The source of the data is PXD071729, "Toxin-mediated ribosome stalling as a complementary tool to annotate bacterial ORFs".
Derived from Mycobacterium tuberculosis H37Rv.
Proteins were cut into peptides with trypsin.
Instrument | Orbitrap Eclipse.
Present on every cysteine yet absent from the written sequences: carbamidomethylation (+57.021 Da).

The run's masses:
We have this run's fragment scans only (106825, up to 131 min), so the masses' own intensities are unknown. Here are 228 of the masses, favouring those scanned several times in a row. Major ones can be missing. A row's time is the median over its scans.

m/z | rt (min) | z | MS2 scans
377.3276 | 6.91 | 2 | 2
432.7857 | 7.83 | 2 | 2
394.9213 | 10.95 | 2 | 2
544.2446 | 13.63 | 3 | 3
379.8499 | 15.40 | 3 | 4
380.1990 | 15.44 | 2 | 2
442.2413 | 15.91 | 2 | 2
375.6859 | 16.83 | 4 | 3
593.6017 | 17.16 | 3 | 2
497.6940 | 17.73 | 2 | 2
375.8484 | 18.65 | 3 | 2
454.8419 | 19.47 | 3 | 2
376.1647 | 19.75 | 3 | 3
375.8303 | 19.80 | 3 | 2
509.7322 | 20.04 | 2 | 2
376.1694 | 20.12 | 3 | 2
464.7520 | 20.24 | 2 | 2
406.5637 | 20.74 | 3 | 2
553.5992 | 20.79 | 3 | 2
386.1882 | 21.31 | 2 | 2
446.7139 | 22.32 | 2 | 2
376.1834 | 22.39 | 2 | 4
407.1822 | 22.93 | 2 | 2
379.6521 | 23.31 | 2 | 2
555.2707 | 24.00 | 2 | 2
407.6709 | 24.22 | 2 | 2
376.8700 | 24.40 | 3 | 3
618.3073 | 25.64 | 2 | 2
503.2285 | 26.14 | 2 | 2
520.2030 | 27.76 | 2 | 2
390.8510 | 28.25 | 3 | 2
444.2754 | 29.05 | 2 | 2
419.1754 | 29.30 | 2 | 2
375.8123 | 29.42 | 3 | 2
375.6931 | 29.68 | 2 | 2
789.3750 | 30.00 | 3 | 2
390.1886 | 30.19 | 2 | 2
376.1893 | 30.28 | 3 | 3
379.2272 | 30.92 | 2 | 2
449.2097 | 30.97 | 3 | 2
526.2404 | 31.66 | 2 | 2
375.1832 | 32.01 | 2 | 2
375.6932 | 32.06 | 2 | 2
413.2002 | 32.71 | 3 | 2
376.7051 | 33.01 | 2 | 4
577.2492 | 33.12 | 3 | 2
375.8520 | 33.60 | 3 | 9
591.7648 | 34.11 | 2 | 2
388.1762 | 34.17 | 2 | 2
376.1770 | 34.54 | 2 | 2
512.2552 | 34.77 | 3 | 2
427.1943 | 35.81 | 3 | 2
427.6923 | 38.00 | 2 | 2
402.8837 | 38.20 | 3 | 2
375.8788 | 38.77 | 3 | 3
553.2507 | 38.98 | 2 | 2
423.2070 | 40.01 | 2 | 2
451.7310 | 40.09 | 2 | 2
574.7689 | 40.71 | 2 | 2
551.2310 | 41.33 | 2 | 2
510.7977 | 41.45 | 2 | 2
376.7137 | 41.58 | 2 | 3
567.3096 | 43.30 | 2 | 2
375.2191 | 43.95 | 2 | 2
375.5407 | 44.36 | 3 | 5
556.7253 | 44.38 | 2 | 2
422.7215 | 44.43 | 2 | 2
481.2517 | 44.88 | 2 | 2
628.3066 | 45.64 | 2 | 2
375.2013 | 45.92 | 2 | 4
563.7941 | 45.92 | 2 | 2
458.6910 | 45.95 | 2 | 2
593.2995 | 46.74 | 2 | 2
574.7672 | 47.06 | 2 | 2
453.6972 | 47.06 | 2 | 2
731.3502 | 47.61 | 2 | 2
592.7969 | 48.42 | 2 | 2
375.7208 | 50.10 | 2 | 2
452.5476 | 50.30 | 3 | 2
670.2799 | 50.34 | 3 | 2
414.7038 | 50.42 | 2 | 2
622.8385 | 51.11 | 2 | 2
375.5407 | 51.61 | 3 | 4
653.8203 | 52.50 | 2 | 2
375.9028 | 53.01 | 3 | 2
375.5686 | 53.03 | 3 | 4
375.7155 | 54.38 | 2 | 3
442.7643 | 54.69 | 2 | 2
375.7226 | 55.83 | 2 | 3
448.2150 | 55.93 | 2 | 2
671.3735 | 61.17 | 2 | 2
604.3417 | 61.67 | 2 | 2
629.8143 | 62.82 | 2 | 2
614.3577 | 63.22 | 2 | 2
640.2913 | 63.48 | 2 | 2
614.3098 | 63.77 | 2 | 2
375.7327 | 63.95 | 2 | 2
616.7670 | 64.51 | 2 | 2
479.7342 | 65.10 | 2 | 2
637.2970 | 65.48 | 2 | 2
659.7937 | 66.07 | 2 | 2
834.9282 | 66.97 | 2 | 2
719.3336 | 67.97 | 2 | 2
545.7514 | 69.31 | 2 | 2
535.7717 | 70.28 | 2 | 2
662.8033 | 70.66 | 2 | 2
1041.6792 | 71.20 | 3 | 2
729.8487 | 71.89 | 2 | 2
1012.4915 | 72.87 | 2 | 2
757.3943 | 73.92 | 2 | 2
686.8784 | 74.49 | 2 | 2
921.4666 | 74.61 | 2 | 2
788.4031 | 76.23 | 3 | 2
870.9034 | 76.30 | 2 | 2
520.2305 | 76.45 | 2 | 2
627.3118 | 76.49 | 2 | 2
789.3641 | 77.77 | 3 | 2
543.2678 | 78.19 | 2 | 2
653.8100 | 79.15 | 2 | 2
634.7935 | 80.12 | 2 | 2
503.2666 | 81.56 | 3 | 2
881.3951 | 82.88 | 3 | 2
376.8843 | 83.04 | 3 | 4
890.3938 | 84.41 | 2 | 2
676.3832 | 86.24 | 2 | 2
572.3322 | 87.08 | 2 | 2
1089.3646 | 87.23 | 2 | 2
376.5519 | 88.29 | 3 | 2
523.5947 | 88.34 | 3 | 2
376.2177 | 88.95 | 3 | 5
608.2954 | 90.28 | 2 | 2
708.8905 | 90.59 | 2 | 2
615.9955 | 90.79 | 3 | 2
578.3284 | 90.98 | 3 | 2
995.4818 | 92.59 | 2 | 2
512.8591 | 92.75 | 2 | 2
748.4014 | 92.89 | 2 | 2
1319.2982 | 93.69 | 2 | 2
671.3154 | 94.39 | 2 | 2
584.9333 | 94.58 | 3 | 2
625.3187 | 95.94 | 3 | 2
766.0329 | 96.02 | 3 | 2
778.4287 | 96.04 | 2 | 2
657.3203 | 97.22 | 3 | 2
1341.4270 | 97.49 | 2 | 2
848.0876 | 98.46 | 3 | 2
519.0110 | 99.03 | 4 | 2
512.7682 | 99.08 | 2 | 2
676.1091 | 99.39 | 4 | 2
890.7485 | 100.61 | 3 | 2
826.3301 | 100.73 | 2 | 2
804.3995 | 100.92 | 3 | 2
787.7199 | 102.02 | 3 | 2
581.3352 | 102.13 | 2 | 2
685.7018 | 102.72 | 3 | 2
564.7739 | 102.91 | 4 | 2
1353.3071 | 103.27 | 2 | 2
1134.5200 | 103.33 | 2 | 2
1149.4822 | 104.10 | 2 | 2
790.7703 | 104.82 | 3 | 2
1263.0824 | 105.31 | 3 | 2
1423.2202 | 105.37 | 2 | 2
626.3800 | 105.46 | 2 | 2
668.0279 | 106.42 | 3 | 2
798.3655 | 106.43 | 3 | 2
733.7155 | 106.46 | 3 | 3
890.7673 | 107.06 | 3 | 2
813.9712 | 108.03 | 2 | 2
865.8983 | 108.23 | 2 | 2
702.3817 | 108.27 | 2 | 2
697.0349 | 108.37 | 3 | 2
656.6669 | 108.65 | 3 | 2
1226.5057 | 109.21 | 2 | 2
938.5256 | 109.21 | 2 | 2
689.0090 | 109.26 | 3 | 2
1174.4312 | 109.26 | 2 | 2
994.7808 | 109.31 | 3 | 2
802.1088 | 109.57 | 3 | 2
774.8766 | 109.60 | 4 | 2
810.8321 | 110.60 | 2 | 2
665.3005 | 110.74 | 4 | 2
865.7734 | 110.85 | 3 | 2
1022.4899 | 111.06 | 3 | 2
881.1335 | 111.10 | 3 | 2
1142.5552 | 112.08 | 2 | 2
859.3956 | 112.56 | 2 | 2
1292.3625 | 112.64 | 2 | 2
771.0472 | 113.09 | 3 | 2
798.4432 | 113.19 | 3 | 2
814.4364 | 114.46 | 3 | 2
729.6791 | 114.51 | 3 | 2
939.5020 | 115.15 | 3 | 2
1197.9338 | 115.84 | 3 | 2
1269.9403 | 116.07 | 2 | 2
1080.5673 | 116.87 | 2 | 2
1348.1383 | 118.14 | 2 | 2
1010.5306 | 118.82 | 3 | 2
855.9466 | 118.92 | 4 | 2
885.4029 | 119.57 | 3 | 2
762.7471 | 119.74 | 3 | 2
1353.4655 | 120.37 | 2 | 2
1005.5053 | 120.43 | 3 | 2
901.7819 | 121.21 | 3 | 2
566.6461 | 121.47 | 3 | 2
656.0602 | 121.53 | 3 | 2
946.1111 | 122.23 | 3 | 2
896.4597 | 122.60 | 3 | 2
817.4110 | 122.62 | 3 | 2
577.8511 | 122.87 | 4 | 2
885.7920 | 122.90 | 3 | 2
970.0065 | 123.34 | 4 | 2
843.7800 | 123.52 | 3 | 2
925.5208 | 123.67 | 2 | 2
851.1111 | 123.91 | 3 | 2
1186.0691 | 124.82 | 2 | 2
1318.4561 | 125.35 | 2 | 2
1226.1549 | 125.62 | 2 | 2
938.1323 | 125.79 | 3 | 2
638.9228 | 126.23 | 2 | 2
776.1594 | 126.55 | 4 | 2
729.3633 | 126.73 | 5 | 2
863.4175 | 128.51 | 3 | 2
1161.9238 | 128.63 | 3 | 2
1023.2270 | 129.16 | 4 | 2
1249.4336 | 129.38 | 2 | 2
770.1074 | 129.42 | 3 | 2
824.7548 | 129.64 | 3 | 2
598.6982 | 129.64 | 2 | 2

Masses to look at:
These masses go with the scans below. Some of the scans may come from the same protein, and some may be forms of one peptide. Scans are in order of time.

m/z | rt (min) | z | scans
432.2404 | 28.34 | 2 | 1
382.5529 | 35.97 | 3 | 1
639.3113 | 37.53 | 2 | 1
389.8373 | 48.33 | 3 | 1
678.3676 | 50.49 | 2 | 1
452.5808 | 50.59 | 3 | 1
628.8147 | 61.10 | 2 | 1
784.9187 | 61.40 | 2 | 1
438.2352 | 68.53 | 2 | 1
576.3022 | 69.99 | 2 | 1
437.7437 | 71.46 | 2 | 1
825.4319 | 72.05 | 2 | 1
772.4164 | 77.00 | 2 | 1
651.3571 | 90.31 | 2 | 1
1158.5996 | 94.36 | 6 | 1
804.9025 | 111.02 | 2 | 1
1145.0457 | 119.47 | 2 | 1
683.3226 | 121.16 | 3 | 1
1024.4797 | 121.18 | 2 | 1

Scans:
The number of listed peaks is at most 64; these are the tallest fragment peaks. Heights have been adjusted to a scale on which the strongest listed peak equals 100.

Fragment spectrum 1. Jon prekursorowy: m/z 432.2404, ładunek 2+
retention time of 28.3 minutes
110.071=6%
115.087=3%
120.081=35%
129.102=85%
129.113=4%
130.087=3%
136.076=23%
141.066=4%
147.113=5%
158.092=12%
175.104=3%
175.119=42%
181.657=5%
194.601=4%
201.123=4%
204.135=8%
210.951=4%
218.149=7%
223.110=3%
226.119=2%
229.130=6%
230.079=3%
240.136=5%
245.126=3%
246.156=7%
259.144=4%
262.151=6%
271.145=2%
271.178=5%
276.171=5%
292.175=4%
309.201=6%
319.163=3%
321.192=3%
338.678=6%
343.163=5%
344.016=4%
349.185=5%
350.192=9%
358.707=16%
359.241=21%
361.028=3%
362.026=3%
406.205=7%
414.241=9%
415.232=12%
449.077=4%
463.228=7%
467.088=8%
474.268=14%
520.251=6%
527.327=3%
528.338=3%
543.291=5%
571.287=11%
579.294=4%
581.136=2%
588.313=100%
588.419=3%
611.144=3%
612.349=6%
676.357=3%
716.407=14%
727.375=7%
Assignment: FKNDIAR [99%]
Fragment annotation:
ion	m/z
y1 +R	175.119
y2 +A	246.156
y3 +I	359.241
y4 +D	474.268
y5 +N	588.313
y6 +K	716.407
y6(2+)	358.707
b2 +FK	276.171
y1-NH3	158.092
y2-NH3	229.130
y5-NH3	571.287
y6-NH3(2+)	350.192
b2-NH3	259.144
internal ND	230.079
internal NDI	343.163
imm F	120.081
imm R	129.113

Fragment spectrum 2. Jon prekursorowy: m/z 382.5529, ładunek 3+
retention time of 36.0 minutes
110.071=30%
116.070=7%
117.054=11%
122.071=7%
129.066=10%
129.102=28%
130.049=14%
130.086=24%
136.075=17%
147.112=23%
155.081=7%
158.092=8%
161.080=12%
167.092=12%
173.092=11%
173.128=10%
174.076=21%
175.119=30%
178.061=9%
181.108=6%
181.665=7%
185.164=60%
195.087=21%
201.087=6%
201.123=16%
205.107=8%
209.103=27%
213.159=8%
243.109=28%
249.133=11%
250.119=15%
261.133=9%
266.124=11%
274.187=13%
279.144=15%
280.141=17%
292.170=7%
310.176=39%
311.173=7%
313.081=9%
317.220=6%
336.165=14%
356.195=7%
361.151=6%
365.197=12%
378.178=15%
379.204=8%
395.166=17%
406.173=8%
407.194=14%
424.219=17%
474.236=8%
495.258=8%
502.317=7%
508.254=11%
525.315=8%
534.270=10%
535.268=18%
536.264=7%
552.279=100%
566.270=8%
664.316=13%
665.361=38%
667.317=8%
Assignment: GHAELIAHAVK [99%]
Fragment annotation:
ion	m/z
y1 +K	147.112
y3 +AV	317.220
y5 +AH	525.315
b2 +GH	195.087
b3 +A	266.124
b4 +E	395.166
b5 +L	508.254
b6(2+) +I	311.173
y1-H2O	129.102
y1-NH3	130.086
a2	167.092
imm H	110.071
Looks chimeric with: VLGANYK (2+, m/z 382.72): b2 213.159, y2 310.176, y3 424.219, y4 495.258, y5 552.279, y6 665.361

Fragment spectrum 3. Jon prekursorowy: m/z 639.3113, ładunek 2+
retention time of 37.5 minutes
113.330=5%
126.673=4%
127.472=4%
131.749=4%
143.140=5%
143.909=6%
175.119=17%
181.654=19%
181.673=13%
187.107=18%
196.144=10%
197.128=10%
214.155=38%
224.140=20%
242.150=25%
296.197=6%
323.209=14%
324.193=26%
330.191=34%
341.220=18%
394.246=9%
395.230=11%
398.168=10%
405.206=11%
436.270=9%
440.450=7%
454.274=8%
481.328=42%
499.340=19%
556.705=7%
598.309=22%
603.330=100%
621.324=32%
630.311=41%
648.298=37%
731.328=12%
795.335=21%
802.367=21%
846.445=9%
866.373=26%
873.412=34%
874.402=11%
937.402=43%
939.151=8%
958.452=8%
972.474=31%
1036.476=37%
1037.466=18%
Assignment: QLVAAM[Oxidation]GADTER [99%]
Fragment annotation:
ion	m/z
y1 +R	175.119
y3 +TE	405.206
y6 +GAD	648.298
y7 +M[Oxidation]	795.335
y7(2+)	398.168
y8 +A	866.373
y9 +A	937.402
y10 +V	1036.476
b2 +QL	242.150
b3 +V	341.220
b9	873.412
y8-CH4SO	802.367
y10-CH4SO	972.474
b2-H2O	224.140
b3-H2O	323.209
b3-NH3	324.193
b4-H2O	394.246
b4-NH3	395.230
a2	214.155
precursor-H2O(2+)	630.311

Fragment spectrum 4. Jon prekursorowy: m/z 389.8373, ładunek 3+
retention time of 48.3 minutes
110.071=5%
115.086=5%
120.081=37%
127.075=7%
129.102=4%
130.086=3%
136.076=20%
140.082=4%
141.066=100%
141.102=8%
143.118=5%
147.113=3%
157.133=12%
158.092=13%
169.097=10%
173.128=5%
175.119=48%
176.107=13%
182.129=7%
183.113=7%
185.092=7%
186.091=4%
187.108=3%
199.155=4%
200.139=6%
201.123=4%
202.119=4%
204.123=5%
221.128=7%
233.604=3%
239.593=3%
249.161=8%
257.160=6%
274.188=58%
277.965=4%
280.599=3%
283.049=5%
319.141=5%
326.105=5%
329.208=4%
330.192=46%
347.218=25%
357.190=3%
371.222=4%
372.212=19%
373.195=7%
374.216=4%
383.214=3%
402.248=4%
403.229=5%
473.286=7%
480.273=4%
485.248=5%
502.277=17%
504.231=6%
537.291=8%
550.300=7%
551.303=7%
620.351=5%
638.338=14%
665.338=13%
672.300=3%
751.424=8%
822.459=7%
Assignment: none found
Some peaks fit a peptide that may have been co-isolated: FTPALTGPHAR (3+, m/z 389.88): y1 175.119, y3 383.214, y5 537.291, y6 638.338, y7 751.424, y8 822.459

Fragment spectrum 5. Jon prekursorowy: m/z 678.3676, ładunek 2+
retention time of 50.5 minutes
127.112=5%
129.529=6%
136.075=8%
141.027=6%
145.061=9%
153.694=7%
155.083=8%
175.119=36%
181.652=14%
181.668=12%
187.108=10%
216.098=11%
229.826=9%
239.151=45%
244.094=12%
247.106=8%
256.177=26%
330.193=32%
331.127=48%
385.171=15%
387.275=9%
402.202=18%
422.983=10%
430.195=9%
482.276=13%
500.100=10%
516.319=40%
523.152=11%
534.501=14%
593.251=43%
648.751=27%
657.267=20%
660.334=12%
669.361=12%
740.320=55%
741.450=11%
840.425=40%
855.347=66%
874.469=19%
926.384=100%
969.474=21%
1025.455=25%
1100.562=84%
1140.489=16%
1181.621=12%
Assignment: VRPETAADEIVR [90%]
Fragment annotation:
ion	m/z
y1 +R	175.119
y3 +IV	387.275
y4 +E	516.319
y8	874.469
y10 +PE	1100.562
b2 +VR	256.177
b4 +PE	482.276
b8	840.425
b9 +E	969.474
b11 +IV	1181.621
b2-NH3	239.151
precursor-H2O(2+)	669.361
Looks chimeric with: SGADVADFGCGSGR (2+, m/z 678.29): b2 145.061, b3 216.098, b4 331.127, b5 430.195, y6 593.251, y7 740.320, y8 855.347, y9 926.384, y10 1025.455

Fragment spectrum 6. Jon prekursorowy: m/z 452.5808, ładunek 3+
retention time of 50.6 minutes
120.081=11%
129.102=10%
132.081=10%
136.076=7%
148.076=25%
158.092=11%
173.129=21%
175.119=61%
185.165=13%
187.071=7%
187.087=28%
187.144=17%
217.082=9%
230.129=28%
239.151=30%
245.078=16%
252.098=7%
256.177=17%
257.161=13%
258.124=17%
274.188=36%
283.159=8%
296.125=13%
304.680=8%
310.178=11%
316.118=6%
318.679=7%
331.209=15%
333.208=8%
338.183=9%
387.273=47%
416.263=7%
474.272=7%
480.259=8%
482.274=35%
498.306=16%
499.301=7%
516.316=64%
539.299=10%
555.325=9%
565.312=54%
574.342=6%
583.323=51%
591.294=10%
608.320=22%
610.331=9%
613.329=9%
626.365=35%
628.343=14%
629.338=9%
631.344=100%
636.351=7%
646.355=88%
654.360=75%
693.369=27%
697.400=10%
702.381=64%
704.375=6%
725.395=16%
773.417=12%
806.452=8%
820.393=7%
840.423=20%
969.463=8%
Same neutral mass as scan 5, at another charge and at about the same time. Shared peaks include that scan's b2, b4, b8, b9, y1, y3 and y4.
Assignment: VRPETAADEIVR [99%]
Fragment annotation:
ion	m/z
y1 +R	175.119
y2 +V	274.188
y3 +I	387.273
y4 +E	516.316
y5 +D	631.344
y6 +A	702.381
y7 +A	773.417
b2 +VR	256.177
b4 +PE	482.274
b5 +T	583.323
b6 +A	654.360
b7 +A	725.395
b8 +D	840.423
b9 +E	969.463
y1-NH3	158.092
y2-NH3	257.161
y4-H2O	498.306
y5-H2O	613.329
b2-NH3	239.151
b2-NH3(2+)	120.081
b5-H2O	565.312
b5-H2O(2+)	283.159
b6-H2O	636.351
b6-H2O(2+)	318.679
a5	555.325
a6	626.365
a7	697.400
internal AD	187.071
internal DE-CO	217.082
internal DE	245.078
internal ADE	316.118

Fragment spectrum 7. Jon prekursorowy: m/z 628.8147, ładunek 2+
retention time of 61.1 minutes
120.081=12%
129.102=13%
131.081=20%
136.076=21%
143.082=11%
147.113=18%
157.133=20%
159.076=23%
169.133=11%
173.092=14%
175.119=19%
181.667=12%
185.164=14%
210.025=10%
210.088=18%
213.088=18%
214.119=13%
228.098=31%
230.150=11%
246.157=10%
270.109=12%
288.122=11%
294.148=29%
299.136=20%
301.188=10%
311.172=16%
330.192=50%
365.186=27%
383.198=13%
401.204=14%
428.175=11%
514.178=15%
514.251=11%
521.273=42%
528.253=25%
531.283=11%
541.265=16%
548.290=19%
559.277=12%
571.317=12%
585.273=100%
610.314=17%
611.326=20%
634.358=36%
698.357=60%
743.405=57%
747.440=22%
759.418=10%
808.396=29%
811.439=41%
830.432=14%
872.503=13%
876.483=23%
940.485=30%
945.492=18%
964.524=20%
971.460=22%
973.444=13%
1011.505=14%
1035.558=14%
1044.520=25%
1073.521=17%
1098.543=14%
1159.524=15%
Assignment: ASSAELIGYAM[Oxidation]K [99%]
Fragment annotation:
ion	m/z
y1 +K	147.113
y2 +M[Oxidation]	294.148
y3 +A	365.186
y4 +Y	528.253
y5 +G	585.273
y6 +I	698.357
y7 +L	811.439
y8 +E	940.485
y9 +A	1011.505
y10 +S	1098.543
b2 +AS	159.076
b6	559.277
y1-H2O	129.102
y2-CH4SO	230.150
y3-CH4SO	301.188
y5-CH4SO	521.273
y6-CH4SO	634.358
y7-CH4SO	747.440
y8-CH4SO	876.483
b3-H2O	228.098
b4-H2O	299.136
b5-H2O	428.175
b6-H2O	541.265
a2	131.081
a6	531.283
internal SAE-H2O	270.109
internal SAE	288.122
internal SAEL	401.204
imm Y	136.076

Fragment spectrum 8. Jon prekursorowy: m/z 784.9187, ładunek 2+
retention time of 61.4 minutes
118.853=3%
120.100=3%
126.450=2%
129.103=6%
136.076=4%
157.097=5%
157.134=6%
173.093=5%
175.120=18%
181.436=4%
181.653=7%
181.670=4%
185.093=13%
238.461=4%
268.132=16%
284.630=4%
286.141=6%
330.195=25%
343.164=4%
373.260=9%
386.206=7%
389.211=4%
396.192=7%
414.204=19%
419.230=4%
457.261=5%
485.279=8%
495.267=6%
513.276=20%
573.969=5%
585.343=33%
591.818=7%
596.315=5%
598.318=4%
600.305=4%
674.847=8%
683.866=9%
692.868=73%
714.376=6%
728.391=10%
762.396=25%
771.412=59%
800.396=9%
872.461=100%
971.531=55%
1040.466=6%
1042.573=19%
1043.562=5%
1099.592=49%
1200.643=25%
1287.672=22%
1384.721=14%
Assignment: LAPSTGAVTGEPDVVR [99%]
Fragment annotation:
ion	m/z
y1 +R	175.120
y3 +VV	373.260
y5 +PD	585.343
y7 +GE	771.412
y8 +T	872.461
y9 +V	971.531
y10 +A	1042.573
y11 +G	1099.592
y12 +T	1200.643
y13 +S	1287.672
y14 +P	1384.721
y14(2+)	692.868
y15(2+) +A	728.391
y10-NH3(2+)	513.276
y12-H2O(2+)	591.818
y14-H2O(2+)	683.866
a2	157.134
internal PS	185.093
internal PST-H2O	268.132
internal PST	286.141
internal PSTG	343.164
internal PSTGA	414.204

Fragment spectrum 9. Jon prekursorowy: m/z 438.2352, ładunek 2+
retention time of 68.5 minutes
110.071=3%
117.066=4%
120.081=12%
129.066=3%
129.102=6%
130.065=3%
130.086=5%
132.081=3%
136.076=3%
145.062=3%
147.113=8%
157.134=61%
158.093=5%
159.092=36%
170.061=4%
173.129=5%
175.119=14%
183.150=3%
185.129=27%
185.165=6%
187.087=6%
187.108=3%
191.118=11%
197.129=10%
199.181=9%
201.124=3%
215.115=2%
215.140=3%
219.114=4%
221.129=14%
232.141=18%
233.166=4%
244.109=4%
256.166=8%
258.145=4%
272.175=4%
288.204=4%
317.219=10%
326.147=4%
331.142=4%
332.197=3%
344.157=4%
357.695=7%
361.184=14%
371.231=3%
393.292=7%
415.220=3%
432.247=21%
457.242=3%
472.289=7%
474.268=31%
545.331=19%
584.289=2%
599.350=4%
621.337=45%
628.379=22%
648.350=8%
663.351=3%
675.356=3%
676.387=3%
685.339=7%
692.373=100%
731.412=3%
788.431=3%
Assignment: SGWLN[Deamidated]GIK [99%]
Fragment annotation:
ion	m/z
y1 +K	147.113
y3 +GI	317.219
y4 +N[Deamidated]	432.247
y5 +L	545.331
y6 +W	731.412
y7 +G	788.431
b2 +SG	145.062
b3 +W	331.142
y1-H2O	129.102
y1-NH3	130.086
y4-NH3	415.220
y6-NH3(2+)	357.695
a2	117.066
imm W	159.092

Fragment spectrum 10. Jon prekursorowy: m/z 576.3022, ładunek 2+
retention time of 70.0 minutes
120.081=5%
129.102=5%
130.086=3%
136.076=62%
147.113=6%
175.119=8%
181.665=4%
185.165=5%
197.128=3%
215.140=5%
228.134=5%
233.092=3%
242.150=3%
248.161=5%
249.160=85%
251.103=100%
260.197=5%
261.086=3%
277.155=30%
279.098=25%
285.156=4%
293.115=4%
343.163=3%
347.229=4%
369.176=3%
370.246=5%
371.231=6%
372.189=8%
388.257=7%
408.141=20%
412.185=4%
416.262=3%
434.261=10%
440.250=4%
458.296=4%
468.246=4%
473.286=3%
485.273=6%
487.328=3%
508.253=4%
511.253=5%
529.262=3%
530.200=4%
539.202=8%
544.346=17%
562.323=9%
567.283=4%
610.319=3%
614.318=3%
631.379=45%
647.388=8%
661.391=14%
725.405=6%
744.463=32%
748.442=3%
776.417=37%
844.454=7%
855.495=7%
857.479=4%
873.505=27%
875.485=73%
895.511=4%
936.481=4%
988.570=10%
Assignment: DYELSGVQIK [99%]
Fragment annotation:
ion	m/z
y1 +K	147.113
y2 +I	260.197
y3 +Q	388.257
y4 +V	487.328
y5 +G	544.346
y6 +S	631.379
y7 +L	744.463
y8 +E	873.505
b2 +DY	279.098
b3 +E	408.141
y1-H2O	129.102
y1-NH3	130.086
y3-H2O	370.246
y3-NH3	371.231
y8-H2O	855.495
b2-H2O	261.086
a2	251.103
internal VQ	228.134
internal QI	242.150
internal GVQ	285.156
internal YE	293.115
internal SGVQ	372.189
imm Y	136.076
Looks chimeric with: YLVDVQSVTK (2+, m/z 576.32): y2 248.161, b2 277.155, y3 347.229, y4 434.261, y5 562.323, y6 661.391, y7 776.417, y8 875.485, y9 988.570

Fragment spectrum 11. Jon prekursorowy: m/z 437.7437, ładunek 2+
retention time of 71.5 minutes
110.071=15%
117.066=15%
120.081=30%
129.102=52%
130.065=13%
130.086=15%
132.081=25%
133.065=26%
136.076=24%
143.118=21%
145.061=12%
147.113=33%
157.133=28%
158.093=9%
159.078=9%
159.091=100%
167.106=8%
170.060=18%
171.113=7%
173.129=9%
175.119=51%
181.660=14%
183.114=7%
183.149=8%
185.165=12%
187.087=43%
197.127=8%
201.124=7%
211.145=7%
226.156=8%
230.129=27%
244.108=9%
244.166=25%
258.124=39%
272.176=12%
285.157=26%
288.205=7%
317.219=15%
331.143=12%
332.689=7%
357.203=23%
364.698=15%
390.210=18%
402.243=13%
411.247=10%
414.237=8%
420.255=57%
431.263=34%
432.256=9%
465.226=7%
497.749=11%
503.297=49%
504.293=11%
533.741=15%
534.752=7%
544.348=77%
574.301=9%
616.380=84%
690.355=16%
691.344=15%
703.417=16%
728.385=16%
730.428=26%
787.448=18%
Against scan 9, the neutral mass is about 0.98 Da lighter. The peaks in common include that scan's b2, b3, y1 and y3. Moved by the same mass: that scan's y4 to 431.263, y5 to 544.348, y6 to 730.428, y7 to 787.448.
Assignment: SGWLNGIK [99%]
Fragment annotation:
ion	m/z
y1 +K	147.113
y3 +GI	317.219
y4 +N	431.263
y5 +L	544.348
y6 +W	730.428
y7 +G	787.448
b2 +SG	145.061
b3 +W	331.143
b7	728.385
y1-H2O	129.102
y1-NH3	130.086
y4-NH3	414.237
y6-NH3(2+)	357.203
a2	117.066
internal LNG	285.157
imm W	159.091

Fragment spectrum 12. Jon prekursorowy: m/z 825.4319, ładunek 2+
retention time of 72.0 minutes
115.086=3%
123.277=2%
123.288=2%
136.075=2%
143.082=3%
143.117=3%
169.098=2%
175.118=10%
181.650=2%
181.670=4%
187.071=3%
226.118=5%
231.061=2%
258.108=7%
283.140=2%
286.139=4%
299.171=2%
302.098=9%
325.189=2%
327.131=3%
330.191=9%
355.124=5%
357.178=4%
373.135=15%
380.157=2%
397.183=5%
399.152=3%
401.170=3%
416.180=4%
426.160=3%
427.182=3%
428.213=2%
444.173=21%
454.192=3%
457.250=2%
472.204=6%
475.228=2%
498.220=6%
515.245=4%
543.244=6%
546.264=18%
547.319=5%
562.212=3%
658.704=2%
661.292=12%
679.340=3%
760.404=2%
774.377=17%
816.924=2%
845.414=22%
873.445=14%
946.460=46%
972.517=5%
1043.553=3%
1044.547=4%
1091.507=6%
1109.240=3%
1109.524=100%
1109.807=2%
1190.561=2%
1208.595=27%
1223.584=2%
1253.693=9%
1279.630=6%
Assignment: PQGNPLAVPNDGLTTR [90%]
Fragment annotation:
ion	m/z
y1 +R	175.118
y5	547.319
y8 +PND	873.445
y9 +V	972.517
y10 +A	1043.553
y12 +PL	1253.693
b2 +PQ	226.118
b3 +G	283.140
b4 +N	397.183
y8-H2O(2+)	428.213
b4-NH3	380.157
b8-NH3	760.404
precursor-NH3(2+)	816.924
y10 iso1	1044.547
Looks chimeric with: AADDAVYTALDANADR (2+, m/z 826.38): b2 143.082, b3 258.108, b4 373.135, b5 444.173, y4 475.228, b6 543.244, y5 546.264, y6 661.292, y7 774.377, y8 845.414, y9 946.460, y10 1109.524, y11 1208.595, y12 1279.630

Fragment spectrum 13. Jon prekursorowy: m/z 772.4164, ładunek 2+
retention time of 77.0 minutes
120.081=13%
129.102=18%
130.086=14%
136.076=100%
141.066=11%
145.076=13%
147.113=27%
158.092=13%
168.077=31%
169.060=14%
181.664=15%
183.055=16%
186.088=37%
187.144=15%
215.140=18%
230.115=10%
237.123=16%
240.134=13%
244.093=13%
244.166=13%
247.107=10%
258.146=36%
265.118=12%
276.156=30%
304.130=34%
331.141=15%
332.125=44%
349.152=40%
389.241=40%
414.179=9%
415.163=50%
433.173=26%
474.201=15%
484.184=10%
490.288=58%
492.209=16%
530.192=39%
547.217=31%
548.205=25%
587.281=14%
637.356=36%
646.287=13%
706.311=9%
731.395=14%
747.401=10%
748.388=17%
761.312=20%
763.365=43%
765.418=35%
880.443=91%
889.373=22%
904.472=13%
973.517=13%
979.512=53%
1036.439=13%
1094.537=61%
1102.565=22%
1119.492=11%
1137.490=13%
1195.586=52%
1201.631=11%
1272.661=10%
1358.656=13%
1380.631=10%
Assignment: ITGAVEEISISAEPK [90%]
Fragment annotation:
ion	m/z
y1 +K	147.113
y2 +P	244.166
y7	731.395
y9 +EI	973.517
y10 +E	1102.565
y11 +V	1201.631
y12 +A	1272.661
b2 +IT	215.140
y1-H2O	129.102
y1-NH3	130.086
a2	187.144
Looks chimeric with: QGYTDVDQFTLEK (2+, m/z 772.37): b2 186.088, y2 276.156, b3 349.152, y3 389.241, y4 490.288, y5 637.356, y6 765.418, y7 880.443, y8 979.512, y9 1094.537, y10 1195.586, y11 1358.656

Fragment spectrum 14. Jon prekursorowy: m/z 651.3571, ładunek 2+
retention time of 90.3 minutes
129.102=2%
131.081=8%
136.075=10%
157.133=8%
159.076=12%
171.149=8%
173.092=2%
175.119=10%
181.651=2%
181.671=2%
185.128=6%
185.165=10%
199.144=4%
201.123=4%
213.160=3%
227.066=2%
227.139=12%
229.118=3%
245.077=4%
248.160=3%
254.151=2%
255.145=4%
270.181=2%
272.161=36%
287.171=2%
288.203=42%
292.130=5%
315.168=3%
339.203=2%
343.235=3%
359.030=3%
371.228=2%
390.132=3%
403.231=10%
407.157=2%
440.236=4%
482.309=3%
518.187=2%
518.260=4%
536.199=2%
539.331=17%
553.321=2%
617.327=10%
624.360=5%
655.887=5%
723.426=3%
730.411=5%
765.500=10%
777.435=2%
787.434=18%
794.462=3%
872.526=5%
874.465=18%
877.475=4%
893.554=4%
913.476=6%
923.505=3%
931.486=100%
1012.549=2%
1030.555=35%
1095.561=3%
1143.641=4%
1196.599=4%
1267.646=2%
Assignment: SALVGSGLVDDIR [99%]
Fragment annotation:
ion	m/z
y1 +R	175.119
y2 +I	288.203
y3 +D	403.231
y4 +D	518.260
y5 +V	617.327
y6 +L	730.411
y7 +G	787.434
y8 +S	874.465
y9 +G	931.486
y10 +V	1030.555
y11 +L	1143.641
b2 +SA	159.076
b3 +L	272.161
b4 +V	371.228
y9-H2O	913.476
y10-H2O	1012.549
b3-H2O	254.151
a2	131.081
a4	343.235
internal LV-CO	185.165
internal DI-CO	201.123
internal LV	213.160
internal DI	229.118
internal LVG	270.181
internal GSGL	315.168
Looks chimeric with: ALATVDLATGDEAVAIHQR (3+, m/z 651.01): b2 185.128, y3 440.236, y4 553.321, y5 624.360, y6 723.426, y7 794.462, y8 923.505, y10 1095.561, y11 1196.599, y12 1267.646

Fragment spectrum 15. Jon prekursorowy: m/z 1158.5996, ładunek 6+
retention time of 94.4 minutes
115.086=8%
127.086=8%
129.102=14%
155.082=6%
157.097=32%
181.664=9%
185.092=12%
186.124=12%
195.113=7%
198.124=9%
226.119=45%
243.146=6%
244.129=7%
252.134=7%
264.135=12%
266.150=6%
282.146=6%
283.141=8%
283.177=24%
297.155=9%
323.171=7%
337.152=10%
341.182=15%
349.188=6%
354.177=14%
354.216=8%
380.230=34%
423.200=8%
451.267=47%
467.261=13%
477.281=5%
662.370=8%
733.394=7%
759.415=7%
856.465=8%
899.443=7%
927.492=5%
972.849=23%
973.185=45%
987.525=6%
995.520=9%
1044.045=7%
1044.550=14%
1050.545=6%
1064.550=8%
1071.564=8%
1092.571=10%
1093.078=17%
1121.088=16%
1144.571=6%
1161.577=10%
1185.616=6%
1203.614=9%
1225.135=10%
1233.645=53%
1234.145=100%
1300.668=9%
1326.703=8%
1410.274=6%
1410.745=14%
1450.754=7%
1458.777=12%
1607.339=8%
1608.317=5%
Assignment: no confident match

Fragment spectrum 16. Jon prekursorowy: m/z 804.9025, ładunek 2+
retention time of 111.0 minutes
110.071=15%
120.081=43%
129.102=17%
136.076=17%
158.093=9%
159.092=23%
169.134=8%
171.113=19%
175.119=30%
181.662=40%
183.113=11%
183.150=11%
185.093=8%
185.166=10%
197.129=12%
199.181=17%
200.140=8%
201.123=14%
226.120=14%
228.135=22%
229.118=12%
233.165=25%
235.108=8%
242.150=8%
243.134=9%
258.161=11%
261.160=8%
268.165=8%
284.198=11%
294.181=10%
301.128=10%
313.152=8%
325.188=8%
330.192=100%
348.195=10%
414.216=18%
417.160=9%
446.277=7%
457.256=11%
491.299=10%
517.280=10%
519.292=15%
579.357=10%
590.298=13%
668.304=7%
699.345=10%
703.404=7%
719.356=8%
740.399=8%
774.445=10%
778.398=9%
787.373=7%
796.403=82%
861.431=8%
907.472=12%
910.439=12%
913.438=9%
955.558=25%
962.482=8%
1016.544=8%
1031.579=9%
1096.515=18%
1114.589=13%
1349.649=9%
Assignment: INWVWNPPWGPDK [90%]
Fragment annotation:
ion	m/z
y6	699.345
y7 +P	796.403
y9 +WN	1096.515
b2 +IN	228.135
b3 +W	414.216
b7	910.439
y1-H2O	129.102
y7-H2O	778.398
a2	200.140
imm W	159.092

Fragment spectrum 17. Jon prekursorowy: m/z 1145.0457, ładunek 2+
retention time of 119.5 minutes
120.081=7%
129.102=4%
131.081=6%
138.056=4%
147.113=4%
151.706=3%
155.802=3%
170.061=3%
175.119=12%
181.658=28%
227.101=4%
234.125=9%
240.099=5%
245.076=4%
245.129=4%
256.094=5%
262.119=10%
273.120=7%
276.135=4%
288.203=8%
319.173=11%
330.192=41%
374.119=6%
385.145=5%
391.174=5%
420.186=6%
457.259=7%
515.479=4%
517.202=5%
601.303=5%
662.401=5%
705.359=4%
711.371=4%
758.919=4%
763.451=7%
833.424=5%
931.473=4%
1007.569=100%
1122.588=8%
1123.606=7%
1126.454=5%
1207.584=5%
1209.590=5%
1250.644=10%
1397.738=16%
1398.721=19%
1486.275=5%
Assignment: SANFDEEVFQDPFTFNILR [99%]
Fragment annotation:
ion	m/z
y1 +R	175.119
y2 +L	288.203
y5 +FNI	662.401
y6 +T	763.451
y8 +PF	1007.569
y9 +D	1122.588
y10 +Q	1250.644
y11 +F	1397.738
b3 +SAN	273.120
b4 +F	420.186
b3-NH3	256.094
b5-H2O	517.202
a2	131.081
internal NF-CO	234.125
internal DE	245.076
internal PF	245.129
internal NF	262.119
internal FQ	276.135
internal DEE	374.119
imm F	120.081

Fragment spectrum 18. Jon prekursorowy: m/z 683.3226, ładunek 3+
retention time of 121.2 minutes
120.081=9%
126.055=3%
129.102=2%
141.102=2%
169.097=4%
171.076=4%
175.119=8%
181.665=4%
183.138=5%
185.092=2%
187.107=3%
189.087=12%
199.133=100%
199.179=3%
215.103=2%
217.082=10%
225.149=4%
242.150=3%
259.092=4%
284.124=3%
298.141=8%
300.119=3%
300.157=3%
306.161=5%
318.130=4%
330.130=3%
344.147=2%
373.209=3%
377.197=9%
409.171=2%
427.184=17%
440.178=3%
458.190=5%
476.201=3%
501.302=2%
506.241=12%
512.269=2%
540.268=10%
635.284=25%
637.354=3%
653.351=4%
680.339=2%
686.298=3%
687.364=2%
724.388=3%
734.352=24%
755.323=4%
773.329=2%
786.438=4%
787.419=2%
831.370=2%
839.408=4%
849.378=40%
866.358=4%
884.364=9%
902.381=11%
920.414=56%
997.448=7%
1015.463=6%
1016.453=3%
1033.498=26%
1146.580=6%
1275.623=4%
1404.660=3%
Assignment: SETSAPAEELLADVEEAMR [99%]
Fragment annotation:
ion	m/z
y1 +R	175.119
y2 +M	306.161
y3 +A	377.197
y4 +E	506.241
y5 +E	635.284
y6 +V	734.352
y7 +D	849.378
y8 +A	920.414
y9 +L	1033.498
y10 +L	1146.580
y11 +E	1275.623
y12 +E	1404.660
b2 +SE	217.082
b3 +T	318.130
b5 +SA	476.201
b8 +PAE	773.329
b9 +E	902.381
b10 +L	1015.463
y7-H2O	831.370
b3-H2O	300.119
b5-H2O	458.190
b8-H2O	755.323
b9-H2O	884.364
b10-H2O	997.448
a2	189.087
internal AP-CO	141.102
internal AP	169.097
internal DV-CO	187.107
internal DV	215.103
internal EE	259.092
internal PAE	298.141
internal LAD	300.157
internal AEE	330.130
internal DVE	344.147
internal PAEE	427.184
internal PAEEL	540.268
internal PAEELL	653.351

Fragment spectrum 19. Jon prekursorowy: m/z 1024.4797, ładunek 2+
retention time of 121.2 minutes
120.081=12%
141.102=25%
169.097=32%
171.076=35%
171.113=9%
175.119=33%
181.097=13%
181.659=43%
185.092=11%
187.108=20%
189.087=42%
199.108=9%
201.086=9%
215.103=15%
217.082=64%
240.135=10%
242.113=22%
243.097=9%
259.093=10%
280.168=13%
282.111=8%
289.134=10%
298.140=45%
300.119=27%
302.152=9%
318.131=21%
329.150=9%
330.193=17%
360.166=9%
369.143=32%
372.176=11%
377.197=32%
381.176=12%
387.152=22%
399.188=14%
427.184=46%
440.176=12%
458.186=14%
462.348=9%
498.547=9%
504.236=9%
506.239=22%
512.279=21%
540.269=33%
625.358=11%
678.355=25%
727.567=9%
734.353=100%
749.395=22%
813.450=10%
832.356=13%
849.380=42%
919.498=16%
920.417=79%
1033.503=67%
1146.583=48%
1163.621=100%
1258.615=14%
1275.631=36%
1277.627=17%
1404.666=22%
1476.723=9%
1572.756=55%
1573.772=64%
Same neutral mass as scan 18, at another charge and at about the same time. Shared peaks include that scan's y4, y6, y7, y8, y9, y10, y11 and y12.
Assignment: SETSAPAEELLADVEEAMR [99%]
Fragment annotation:
ion	m/z
y1 +R	175.119
y3 +AM	377.197
y4 +E	506.239
y6 +VE	734.353
y7 +D	849.380
y8 +A	920.417
y9 +L	1033.503
y10 +L	1146.583
y11 +E	1275.631
y12 +E	1404.666
y14 +PA	1572.756
b2 +SE	217.082
b3 +T	318.131
y2-NH3	289.134
y3-NH3	360.166
y7-NH3	832.356
y11-NH3	1258.615
b3-H2O	300.119
b4-H2O	387.152
b5-H2O	458.186
a2	189.087
internal AP-CO	141.102
internal AP	169.097
internal DV-CO	187.108
internal AE	201.086
internal DV	215.103
internal APA	240.135
internal EE	259.093
internal PAE	298.140
internal EEL	372.176
internal PAEE	427.184
internal PAEEL	540.269
y14 iso1	1573.772

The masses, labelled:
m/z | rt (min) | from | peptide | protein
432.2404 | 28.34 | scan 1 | FKNDIAR | cyp125
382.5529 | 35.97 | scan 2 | GHAELIAHAVK | ribF
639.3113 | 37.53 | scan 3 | QLVAAM[Oxidation]GADTER | ribF
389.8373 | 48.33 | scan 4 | unknown | -
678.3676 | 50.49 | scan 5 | VRPETAADEIVR | cyp125
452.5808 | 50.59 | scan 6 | VRPETAADEIVR | cyp125
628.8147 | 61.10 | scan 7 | ASSAELIGYAM[Oxidation]K | cyp125
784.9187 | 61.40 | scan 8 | LAPSTGAVTGEPDVVR | lppZ
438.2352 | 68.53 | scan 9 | SGWLN[Deamidated]GIK | cyp125
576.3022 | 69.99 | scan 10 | DYELSGVQIK | cyp125
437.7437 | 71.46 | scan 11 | SGWLNGIK | cyp125
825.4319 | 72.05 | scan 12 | PQGNPLAVPNDGLTTR | cobO
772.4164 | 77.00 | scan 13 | ITGAVEEISISAEPK | lppZ
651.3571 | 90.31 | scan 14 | SALVGSGLVDDIR | Conserved protein (O53157)
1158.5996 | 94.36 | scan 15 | unknown | -
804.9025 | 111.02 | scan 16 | INWVWNPPWGPDK | Conserved protein (O53157)
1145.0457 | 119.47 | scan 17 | SANFDEEVFQDPFTFNILR | cyp125
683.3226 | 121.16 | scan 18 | SETSAPAEELLADVEEAMR | Conserved protein (O53157)
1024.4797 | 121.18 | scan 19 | SETSAPAEELLADVEEAMR | Conserved protein (O53157)

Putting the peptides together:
- Scans 1, 5, 6, 7, 9, 10, 11 and 17: 6 peptides of Steroid C26-monooxygenase (cyp125, P9WPP1). These scans cover residues 100-106, 215-226, 297-308, 323-332, 343-361 and 412-419 of its 433 residues.
- Scans 2 and 3: 2 peptides of Riboflavin biosynthesis protein (ribF, I6X5C9). These scans cover residues 37-47 and 312-323 of its 331 residues.
- Scans 8 and 13: 2 peptides of Probable conserved lipoprotein LppZ (lppZ, I6Y293). These scans cover residues 95-109 and 303-318 of its 373 residues.
- Scans 14, 16, 18 and 19: 3 peptides of Conserved protein (Rv1466, O53157). These scans cover residues 2-20 and 74-99 of its 115 residues.